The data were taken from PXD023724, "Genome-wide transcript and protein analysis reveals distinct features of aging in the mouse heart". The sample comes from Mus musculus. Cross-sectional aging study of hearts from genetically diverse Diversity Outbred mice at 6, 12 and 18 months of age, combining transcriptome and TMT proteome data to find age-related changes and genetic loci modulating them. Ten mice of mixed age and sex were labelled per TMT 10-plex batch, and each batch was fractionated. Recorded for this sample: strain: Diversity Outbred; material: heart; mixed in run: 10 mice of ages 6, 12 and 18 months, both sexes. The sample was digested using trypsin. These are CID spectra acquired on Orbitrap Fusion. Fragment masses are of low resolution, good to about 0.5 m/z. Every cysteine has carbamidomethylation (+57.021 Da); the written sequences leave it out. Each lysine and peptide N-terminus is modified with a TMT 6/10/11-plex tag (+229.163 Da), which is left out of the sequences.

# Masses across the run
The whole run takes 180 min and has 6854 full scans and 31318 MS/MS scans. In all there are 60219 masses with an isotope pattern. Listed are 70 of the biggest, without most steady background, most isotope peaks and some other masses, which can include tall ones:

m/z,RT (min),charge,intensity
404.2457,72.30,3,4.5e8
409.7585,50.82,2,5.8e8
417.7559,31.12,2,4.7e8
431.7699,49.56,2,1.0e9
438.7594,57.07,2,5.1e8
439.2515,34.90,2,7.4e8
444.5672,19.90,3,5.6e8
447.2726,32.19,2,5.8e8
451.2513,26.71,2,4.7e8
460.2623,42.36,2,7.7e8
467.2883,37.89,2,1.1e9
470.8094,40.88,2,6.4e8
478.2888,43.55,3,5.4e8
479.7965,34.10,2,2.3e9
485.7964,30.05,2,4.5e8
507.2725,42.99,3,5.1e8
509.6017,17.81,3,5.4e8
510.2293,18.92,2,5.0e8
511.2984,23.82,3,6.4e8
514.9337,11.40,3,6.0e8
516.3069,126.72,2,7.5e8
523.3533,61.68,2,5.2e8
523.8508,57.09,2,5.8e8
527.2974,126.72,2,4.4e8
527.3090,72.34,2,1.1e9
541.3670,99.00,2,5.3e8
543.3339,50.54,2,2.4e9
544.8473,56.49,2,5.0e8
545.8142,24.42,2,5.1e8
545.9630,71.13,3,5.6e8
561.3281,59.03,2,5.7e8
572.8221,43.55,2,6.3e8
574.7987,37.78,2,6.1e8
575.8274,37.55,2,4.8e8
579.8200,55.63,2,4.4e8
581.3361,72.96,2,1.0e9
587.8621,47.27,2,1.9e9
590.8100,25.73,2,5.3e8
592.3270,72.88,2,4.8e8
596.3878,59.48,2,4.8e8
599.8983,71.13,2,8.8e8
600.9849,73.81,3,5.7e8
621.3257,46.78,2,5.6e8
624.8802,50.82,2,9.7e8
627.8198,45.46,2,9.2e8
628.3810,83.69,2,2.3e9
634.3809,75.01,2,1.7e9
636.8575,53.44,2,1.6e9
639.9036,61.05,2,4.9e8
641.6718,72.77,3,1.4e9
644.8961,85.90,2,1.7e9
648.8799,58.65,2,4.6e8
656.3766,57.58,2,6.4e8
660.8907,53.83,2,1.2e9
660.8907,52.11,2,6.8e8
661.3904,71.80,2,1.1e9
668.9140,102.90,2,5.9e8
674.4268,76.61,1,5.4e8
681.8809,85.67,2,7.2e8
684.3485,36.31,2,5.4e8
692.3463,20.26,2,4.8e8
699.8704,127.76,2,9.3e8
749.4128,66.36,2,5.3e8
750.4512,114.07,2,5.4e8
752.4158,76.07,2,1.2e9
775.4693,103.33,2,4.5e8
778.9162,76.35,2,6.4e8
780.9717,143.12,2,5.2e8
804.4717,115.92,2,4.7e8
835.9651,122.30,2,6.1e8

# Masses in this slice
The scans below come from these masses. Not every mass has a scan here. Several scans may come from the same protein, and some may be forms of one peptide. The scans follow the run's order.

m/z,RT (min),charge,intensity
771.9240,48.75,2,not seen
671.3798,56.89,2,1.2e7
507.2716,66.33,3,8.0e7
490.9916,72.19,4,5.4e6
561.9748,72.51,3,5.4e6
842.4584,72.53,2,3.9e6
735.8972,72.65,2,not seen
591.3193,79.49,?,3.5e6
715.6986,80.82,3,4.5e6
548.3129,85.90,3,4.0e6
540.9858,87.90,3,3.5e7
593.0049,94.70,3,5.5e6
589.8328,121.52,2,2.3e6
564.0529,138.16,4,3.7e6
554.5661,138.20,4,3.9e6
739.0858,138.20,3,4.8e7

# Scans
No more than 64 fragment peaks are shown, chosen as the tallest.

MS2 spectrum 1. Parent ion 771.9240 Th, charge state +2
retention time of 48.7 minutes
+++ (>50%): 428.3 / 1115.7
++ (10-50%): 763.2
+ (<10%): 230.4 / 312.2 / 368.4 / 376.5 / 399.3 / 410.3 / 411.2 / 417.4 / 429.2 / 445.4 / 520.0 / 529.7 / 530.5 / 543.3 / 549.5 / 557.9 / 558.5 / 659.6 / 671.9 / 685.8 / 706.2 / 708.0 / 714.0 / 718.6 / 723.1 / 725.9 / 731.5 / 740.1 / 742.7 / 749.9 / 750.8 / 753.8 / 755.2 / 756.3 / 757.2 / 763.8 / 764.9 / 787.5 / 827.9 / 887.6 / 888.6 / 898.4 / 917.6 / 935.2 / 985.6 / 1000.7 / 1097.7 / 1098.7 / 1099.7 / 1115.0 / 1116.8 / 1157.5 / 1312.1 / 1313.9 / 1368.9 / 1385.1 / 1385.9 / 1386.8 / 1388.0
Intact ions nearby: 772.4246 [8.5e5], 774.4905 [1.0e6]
Explained peaks:
410.3: y4-H2O
428.3: y4
429.2: y4 iso1
445.4: b2
763.2: prec-H2O²⁺
887.6: b6
888.6: b6 iso1
985.6: y9
1000.7: b7
1097.7: b8-H2O
1115.7: b8
1116.8: b8 iso1
1368.9: b11
Call: SQITNNIDPVGR 0.99
Source protein: Guanine nucleotide-binding protein G(I)/G(S)/G(T) subunit beta-1 (Gnb1, P62874)

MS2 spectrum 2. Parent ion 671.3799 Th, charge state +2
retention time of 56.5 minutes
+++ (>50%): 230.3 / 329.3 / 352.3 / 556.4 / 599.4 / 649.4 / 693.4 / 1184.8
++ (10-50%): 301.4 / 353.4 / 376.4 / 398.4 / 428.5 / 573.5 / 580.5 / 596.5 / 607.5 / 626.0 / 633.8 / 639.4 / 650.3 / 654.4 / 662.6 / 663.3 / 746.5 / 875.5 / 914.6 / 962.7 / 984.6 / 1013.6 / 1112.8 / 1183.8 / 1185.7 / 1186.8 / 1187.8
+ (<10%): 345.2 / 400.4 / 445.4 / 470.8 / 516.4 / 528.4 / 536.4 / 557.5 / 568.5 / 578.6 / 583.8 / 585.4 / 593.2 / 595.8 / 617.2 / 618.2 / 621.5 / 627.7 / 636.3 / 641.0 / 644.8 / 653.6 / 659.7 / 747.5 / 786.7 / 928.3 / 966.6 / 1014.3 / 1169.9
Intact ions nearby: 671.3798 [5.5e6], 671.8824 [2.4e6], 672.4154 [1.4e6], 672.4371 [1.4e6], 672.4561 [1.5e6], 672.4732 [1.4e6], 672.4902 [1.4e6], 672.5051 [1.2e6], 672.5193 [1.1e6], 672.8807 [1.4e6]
Explained peaks:
301.4: a1
329.3: b1
376.4: y1
400.4: a2
428.5: b2
528.4: a3
536.4: y2
556.4: b3
557.5: b3 iso1
649.4: y3
650.3: y3 iso1
662.6: prec-H2O²⁺
693.4: b4
914.6: y5
966.6: b6
1013.6: y6
Call: VVQDLCK + a sodium ion in place of a proton (+21.982 Da) (site open) 0.90
Source protein: Electron transfer flavoprotein subunit alpha, mitochondrial (Etfa, Q99LC5)

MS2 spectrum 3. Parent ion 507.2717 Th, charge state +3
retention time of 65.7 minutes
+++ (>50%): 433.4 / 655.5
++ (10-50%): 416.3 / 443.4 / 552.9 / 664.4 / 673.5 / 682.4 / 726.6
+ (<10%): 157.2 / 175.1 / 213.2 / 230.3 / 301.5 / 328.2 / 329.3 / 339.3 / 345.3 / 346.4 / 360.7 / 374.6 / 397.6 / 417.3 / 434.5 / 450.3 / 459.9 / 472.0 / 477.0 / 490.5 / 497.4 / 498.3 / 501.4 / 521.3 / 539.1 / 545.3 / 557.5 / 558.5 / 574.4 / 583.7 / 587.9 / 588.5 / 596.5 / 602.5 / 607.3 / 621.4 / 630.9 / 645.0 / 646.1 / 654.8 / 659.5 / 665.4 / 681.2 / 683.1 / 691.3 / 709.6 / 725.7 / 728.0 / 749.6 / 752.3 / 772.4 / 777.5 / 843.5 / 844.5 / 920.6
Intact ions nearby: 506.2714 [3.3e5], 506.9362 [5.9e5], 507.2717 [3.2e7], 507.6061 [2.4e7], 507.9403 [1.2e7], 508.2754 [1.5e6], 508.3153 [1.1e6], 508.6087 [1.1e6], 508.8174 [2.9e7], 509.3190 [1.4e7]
Explained peaks: no ion series assigned
Call: no reliable match

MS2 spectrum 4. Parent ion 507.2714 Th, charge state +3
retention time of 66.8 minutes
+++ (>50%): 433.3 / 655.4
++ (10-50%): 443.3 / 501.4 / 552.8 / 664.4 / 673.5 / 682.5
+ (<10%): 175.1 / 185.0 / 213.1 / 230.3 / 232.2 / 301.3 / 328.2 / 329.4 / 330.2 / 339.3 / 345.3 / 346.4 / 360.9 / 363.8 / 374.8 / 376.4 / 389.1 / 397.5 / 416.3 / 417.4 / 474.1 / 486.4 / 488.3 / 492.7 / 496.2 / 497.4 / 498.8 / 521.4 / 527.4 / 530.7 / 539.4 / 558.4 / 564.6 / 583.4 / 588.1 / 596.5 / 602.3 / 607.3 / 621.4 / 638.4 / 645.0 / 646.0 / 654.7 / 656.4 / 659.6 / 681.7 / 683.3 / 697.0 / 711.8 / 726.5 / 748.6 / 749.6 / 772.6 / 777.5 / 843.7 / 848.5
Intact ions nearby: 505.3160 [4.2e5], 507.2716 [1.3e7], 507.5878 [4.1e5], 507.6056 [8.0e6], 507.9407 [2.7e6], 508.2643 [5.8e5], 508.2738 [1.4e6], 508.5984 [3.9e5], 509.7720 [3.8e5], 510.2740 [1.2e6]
Explained peaks: no ion series assigned
Call: no confident match

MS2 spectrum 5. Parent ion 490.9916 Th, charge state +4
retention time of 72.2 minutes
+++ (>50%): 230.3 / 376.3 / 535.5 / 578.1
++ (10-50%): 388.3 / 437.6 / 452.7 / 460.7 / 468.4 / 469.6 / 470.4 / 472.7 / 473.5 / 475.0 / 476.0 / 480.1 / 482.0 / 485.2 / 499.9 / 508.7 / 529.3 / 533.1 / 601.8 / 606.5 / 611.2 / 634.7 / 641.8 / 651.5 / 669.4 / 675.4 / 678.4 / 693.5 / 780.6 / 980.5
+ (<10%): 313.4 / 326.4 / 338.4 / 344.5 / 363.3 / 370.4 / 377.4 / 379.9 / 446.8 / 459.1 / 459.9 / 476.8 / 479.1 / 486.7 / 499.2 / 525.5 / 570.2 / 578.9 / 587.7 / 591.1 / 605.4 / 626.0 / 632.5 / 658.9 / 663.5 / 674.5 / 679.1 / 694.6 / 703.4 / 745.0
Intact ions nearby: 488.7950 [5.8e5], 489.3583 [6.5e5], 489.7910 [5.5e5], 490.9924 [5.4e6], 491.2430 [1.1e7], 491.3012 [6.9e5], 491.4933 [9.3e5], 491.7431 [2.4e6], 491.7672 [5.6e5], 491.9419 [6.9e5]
Explained peaks:
370.4: b2-H2O
376.3: y1
377.4: y1 iso1
388.3: b2
470.4: y5²⁺ or y10-H2O³⁺
486.7: prec-H2O⁴⁺
529.3: y2
535.5: b3
578.1: y7²⁺
606.5: b4
626.0: y8-H2O²⁺
634.7: y8²⁺
675.4: b5-H2O
678.4: y9²⁺
693.5: b5
694.6: b5 iso1
Call: GTFASLSELHCDK with a calcium ion in place of two protons (+37.947 Da); the site is not settled 0.90
Source protein: Hemoglobin subunit beta-1 (Hbb-b1, P02088) (or a close relative)

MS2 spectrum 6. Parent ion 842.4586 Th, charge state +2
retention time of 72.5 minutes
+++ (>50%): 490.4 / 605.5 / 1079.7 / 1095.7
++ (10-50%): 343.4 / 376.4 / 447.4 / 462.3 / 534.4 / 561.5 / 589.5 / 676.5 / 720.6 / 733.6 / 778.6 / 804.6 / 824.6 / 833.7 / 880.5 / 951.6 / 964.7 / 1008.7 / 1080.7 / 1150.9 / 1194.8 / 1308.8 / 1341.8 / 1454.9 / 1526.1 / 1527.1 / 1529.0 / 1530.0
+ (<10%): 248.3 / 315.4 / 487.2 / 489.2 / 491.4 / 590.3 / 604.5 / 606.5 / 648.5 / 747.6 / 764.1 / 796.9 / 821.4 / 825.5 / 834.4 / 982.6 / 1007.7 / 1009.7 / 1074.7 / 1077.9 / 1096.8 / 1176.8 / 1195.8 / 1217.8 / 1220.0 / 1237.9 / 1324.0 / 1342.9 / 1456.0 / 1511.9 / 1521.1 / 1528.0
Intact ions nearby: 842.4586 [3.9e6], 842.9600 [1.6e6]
Explained peaks:
315.4: a1
343.4: b1
376.4: y1
447.4: y2
490.4: b2
491.4: b2 iso1
534.4: y3
561.5: a3
589.5: b3
590.3: b3 iso1
605.5: y4
606.5: y4 iso1
648.5: a4
676.5: b4
720.6: y5
733.6: b5
804.6: b6
833.7: prec-H2O²⁺
880.5: y6
951.6: y7
964.7: b7
1008.7: y8
1009.7: y8 iso1
1079.7: b8
1080.7: b8 iso1
1095.7: y9
1096.8: y9 iso1
1176.8: y10-H2O
1194.8: y10
1195.8: y10 iso1
1237.9: b10
1308.8: b11
1341.8: y11
1342.9: y11 iso1
Call: LFVSGACDASAK 0.99
Source protein: Guanine nucleotide-binding protein G(I)/G(S)/G(T) subunit beta-1 (Gnb1, P62874)

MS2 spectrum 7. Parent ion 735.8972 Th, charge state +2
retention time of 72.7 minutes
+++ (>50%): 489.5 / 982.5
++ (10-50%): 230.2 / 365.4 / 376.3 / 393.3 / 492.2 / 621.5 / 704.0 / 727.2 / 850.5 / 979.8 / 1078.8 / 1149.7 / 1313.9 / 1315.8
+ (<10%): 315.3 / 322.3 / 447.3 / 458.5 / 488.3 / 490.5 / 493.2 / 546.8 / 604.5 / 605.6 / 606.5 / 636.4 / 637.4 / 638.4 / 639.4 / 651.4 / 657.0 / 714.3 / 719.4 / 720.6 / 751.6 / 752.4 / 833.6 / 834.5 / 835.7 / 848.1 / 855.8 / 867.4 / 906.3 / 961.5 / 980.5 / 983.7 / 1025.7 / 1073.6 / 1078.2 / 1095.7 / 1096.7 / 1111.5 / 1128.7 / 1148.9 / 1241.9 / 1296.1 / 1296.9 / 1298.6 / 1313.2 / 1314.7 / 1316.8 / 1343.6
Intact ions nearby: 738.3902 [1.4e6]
Explained peaks:
365.4: a1
376.3: y1
393.3: b1
489.5: y2
604.5: y3
605.6: y3 iso1
621.5: b3
727.2: prec-H2O²⁺
833.6: y5-NH3
850.5: y5
867.4: b5
961.5: y6-H2O
979.8: y6
982.5: b6
983.7: b6 iso1
1078.8: y7
1095.7: b7
1096.7: b7 iso1
Call: YVEDMDLK 0.95
Source protein: Murinoglobulin-2 (Mug2, P28666)

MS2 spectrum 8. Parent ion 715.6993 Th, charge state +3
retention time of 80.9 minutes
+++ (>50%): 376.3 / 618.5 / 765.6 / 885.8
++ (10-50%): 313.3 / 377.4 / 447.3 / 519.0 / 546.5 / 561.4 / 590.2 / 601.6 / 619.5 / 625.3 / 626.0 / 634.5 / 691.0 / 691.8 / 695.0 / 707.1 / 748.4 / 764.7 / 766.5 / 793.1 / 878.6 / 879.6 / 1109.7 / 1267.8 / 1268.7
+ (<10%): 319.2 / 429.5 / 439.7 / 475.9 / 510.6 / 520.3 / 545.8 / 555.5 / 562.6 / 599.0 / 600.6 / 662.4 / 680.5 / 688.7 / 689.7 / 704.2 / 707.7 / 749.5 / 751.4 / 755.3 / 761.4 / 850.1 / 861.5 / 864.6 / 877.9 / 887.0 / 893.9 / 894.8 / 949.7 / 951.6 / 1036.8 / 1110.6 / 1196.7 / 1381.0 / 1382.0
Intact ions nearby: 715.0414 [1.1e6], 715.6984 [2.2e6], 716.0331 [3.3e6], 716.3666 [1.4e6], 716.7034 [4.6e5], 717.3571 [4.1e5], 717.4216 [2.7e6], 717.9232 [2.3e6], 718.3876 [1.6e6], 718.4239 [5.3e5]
Explained peaks:
376.3: y1
377.4: y1 iso1
439.7: y6²⁺
447.3: y2
519.0: y8²⁺
546.5: b9-H2O²⁺
555.5: b9²⁺
561.4: y3
599.0: b10²⁺
618.5: y4
619.5: y4 iso1
625.3: b11-H2O²⁺
634.5: b11²⁺
691.0: b12²⁺
748.4: y5-NH3
749.5: y5-NH3 iso1
751.4: b5
764.7: b13²⁺
765.6: y5
766.5: y5 iso1
793.1: b14²⁺
850.1: b15²⁺
861.5: y6-NH3
878.6: y6
879.6: y6 iso1
885.8: b16²⁺
949.7: y7
951.6: b7
1109.7: b9
1110.6: b9 iso1
1196.7: b10
1267.8: b11
Call: DSFGDLSSASAIM[+15.9949]GNAK 0.99
Source protein: Hemoglobin subunit beta-1 (Hbb-b1, P02088) (or a close relative)

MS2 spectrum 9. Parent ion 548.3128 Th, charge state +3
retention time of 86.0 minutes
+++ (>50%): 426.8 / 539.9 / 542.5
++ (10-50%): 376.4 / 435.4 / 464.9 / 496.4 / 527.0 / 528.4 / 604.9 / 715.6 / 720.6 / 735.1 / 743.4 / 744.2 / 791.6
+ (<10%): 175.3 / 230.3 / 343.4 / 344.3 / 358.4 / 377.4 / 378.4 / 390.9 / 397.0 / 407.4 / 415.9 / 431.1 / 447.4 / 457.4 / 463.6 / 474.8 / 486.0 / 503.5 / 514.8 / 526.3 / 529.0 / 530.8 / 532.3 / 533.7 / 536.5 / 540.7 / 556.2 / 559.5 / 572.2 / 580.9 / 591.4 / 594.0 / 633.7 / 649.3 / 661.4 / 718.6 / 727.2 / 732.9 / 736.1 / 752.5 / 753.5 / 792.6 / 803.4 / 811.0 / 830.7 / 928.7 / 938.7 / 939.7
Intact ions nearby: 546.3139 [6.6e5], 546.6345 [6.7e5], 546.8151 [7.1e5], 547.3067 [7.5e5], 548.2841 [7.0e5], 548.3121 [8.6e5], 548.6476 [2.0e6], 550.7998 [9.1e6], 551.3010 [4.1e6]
Explained peaks:
175.3: y1
407.4: y6²⁺
415.9: b3²⁺
435.4: y3
464.9: y7²⁺
529.0: y8²⁺
536.5: b5²⁺
542.5: prec-H2O³⁺
559.5: a1
572.2: y4
604.9: b6²⁺
661.4: b7²⁺
715.6: b2
735.1: b8²⁺
830.7: b3
928.7: y7
Call: KQDLQDLFR plus a sodium ion in place of a proton (+21.982 Da), site not determined 0.90
Source protein: Carnitine O-palmitoyltransferase 1, muscle isoform (Cpt1b, Q924X2)

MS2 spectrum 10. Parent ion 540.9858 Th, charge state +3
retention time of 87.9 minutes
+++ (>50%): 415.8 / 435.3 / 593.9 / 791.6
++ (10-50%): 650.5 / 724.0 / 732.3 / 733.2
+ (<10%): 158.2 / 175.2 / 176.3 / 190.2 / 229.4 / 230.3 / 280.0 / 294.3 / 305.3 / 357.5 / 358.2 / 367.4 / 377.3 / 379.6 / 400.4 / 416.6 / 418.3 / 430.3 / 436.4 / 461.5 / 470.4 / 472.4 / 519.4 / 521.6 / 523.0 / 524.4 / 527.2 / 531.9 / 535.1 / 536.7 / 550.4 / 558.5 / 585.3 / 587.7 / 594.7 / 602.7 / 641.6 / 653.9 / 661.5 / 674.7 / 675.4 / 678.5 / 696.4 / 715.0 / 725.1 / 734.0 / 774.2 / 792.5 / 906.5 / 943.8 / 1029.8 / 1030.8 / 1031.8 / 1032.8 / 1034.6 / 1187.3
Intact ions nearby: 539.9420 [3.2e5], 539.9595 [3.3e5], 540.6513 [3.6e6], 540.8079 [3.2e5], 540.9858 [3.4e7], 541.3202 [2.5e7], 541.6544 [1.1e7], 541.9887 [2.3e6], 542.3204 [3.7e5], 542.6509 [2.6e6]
Compared with scan 9, this peptide measures about 21.98 Da lighter. Recurring here: that scan's b3²⁺, b5²⁺, y1 and y3. Shifted by that mass, divided by the ion's charge: scan 9's b6²⁺ to 593.9, b7²⁺ to 650.5, b8²⁺ to 724.0, y4 to 550.4, y7 to 906.5.
Explained peaks:
158.2: y1-NH3
175.2: y1
294.3: b1²⁺
305.3: y2-NH3
415.8: b3²⁺
435.3: y3
436.4: y3 iso1
472.4: b4²⁺
535.1: prec-H2O³⁺
536.7: b5²⁺
550.4: y4
593.9: b6²⁺
650.5: b7²⁺
678.5: y5
724.0: b8²⁺
791.6: y6
792.5: y6 iso1
906.5: y7
1034.6: y8
Call: KQDLQDLFR 0.99
Source protein: Carnitine O-palmitoyltransferase 1, muscle isoform (Cpt1b, Q924X2)

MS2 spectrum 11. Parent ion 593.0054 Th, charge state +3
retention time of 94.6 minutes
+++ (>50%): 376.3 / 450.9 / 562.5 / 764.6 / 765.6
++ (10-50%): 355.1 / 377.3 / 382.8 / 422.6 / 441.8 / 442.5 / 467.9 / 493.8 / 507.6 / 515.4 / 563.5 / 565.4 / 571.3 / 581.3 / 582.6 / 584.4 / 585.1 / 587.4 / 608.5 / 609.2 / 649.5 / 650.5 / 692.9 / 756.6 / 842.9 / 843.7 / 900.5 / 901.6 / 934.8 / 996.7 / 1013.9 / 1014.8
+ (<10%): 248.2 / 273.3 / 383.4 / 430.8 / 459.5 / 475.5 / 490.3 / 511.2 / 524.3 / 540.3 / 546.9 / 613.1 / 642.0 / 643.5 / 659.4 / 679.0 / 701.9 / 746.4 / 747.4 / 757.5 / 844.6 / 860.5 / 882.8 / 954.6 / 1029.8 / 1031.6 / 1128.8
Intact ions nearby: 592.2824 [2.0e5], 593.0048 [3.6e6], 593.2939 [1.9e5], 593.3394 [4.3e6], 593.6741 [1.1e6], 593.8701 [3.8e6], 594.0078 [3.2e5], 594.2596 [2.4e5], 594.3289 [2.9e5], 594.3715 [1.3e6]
Explained peaks:
376.3: y1
382.8: y4²⁺
422.6: b5²⁺
450.9: b6²⁺
467.9: y6²⁺
507.6: b7²⁺
562.5: y2
587.4: prec-H2O³⁺
608.5: b9²⁺
643.5: b3
649.5: y3 or y9²⁺
756.6: b4
757.5: b4 iso1
764.6: y4
843.7: b5
844.6: b5 iso1
900.5: b6
934.8: y6
1013.9: b7
1014.8: b7 iso1
1128.8: b8
Call: HIYLSGIN[+0.9840]SWK 0.95
Source protein: Carnitine O-palmitoyltransferase 1, muscle isoform (Cpt1b, Q924X2)

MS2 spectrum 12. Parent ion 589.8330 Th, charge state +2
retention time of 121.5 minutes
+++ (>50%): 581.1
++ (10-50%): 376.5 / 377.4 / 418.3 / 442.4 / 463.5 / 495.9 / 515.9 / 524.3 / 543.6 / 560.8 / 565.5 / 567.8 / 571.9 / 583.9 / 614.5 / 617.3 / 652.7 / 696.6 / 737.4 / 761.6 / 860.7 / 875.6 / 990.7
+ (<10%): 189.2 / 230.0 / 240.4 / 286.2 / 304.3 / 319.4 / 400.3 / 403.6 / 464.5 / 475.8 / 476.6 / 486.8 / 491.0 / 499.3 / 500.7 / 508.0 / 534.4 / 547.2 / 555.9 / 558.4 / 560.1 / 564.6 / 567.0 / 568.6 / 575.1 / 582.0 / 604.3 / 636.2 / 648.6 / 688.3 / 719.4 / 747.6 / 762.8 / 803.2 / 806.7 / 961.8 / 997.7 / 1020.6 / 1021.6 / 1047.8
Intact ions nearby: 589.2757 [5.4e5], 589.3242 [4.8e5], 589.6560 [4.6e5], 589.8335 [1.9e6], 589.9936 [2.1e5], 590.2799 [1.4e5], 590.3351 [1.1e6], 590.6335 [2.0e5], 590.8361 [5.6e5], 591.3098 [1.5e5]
Explained peaks:
189.2: y2
286.2: y3-H2O
304.3: y3
400.3: y4-H2O
418.3: y4
442.4: b2
543.6: b3
565.5: y5
581.1: prec-H2O²⁺
614.5: b4
719.4: y7-H2O
737.4: y7
761.6: b5
762.8: b5 iso1
875.6: b6
990.7: b7
1047.8: b8
Call: VITAFNDGL 0.99
Source protein: Hemoglobin subunit beta-1 (Hbb-b1, P02088) (or a close relative)

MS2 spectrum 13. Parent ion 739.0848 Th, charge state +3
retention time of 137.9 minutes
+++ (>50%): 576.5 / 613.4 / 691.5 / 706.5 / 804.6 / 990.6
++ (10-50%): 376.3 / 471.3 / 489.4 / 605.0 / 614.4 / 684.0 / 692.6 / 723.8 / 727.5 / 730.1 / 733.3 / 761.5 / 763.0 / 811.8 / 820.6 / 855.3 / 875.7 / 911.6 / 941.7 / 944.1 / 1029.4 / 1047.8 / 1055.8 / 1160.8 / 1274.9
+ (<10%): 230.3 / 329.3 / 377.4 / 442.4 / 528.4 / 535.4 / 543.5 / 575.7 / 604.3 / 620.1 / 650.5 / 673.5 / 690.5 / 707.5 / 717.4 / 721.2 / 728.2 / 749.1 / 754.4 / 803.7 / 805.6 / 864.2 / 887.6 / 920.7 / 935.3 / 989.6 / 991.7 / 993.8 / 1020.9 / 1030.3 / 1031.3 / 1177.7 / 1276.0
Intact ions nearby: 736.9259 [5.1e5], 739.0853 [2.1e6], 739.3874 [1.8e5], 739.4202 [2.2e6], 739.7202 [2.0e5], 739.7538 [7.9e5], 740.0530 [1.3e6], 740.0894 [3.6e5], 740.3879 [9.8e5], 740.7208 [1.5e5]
Against scan 12, this peptide measures about 1036.58 Da heavier. Shared peaks include that scan's b2, b3, b5, b6, b7 and b8.
Explained peaks:
329.3: b1
376.3: y1
377.4: y1 iso1
442.4: b2
471.3: y6²⁺ or y2-H2O
489.4: y2
528.4: y7²⁺
543.5: b3
576.5: y3
613.4: y9²⁺
673.5: y4-H2O
691.5: y4
692.6: y4 iso1
706.5: b11²⁺
728.2: y11²⁺
733.3: prec-H2O³⁺
761.5: b5
763.0: b12²⁺
804.6: y5
805.6: y5 iso1
820.6: b13²⁺
855.3: b14-H2O²⁺
864.2: b14²⁺
875.7: b6
887.6: y14²⁺
911.6: b15-H2O²⁺
920.7: b15²⁺
941.7: y6
944.1: y15²⁺
990.6: b7
991.7: b7 iso1
1047.8: b8
1055.8: y7
1160.8: b9
1274.9: b10
1276.0: b10 iso1
Call: VITAFNDGLNHLDSLK 0.99
Source protein: Hemoglobin subunit beta-1 (Hbb-b1, P02088) (or a close relative)

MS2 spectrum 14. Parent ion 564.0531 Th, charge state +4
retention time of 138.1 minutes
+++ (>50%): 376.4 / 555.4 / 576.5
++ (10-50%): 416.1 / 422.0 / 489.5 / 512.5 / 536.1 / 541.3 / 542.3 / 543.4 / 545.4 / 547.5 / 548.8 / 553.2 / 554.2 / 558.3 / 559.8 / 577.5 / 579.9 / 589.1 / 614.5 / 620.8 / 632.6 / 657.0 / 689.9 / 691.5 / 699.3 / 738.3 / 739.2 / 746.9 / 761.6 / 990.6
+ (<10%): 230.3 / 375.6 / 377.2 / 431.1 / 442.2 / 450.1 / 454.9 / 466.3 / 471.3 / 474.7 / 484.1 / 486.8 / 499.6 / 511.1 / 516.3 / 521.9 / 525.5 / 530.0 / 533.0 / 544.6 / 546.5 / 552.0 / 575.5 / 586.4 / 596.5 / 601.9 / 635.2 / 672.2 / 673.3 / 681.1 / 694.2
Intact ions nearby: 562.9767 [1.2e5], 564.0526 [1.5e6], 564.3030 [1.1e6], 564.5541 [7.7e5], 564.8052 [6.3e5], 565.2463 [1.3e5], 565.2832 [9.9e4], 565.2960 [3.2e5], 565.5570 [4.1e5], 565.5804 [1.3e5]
Explained peaks: no ion series assigned
Call: no peptide assigned

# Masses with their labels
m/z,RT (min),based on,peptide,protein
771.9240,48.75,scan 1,SQITNNIDPVGR,Gnb1
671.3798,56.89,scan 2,VVQDLCK with a sodium ion in place of a proton (+21.982 Da) (unlocalised),Etfa
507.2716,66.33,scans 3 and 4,unknown,-
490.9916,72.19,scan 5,"GTFASLSELHCDK, carrying a calcium ion in place of two protons (+37.947 Da) at an undetermined site",Hbb-b1 (or a close relative)
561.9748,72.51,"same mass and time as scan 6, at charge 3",LFVSGACDASAK,Gnb1
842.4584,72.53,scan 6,LFVSGACDASAK,Gnb1
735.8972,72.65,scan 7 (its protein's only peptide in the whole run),YVEDMDLK,Mug2 (rests on one peptide)
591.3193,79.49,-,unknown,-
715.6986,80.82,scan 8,DSFGDLSSASAIM[+15.9949]GNAK,Hbb-b1 (or a close relative)
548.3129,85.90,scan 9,"KQDLQDLFR plus a sodium ion in place of a proton (+21.982 Da), site not determined",Cpt1b
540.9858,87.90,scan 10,KQDLQDLFR,Cpt1b
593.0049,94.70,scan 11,HIYLSGIN[+0.9840]SWK,Cpt1b
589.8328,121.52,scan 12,VITAFNDGL,Hbb-b1 (or a close relative)
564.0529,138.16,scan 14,unknown,-
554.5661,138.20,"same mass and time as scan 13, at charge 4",VITAFNDGLNHLDSLK,Hbb-b1 (or a close relative)
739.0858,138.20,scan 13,VITAFNDGLNHLDSLK,Hbb-b1 (or a close relative)

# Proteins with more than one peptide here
- Scans 1 and 6: 2 peptides of Guanine nucleotide-binding protein G(I)/G(S)/G(T) subunit beta-1 (Gnb1, P62874). These scans cover residues 31-42 and 198-209 of its 340 residues.
- Scans 5, 8, 12 and 13: 4 peptides of Hemoglobin subunit beta-1 (Hbb-b1, P02088). These scans cover residues 44-60 and 68-96 of its 147 residues. 1 of the peptides could also come from a close relative.
- Scans 9, 10 and 11: 2 peptides of Carnitine O-palmitoyltransferase 1, muscle isoform (Cpt1b, Q924X2). These scans cover residues 30-40 and 626-634 of its 772 residues.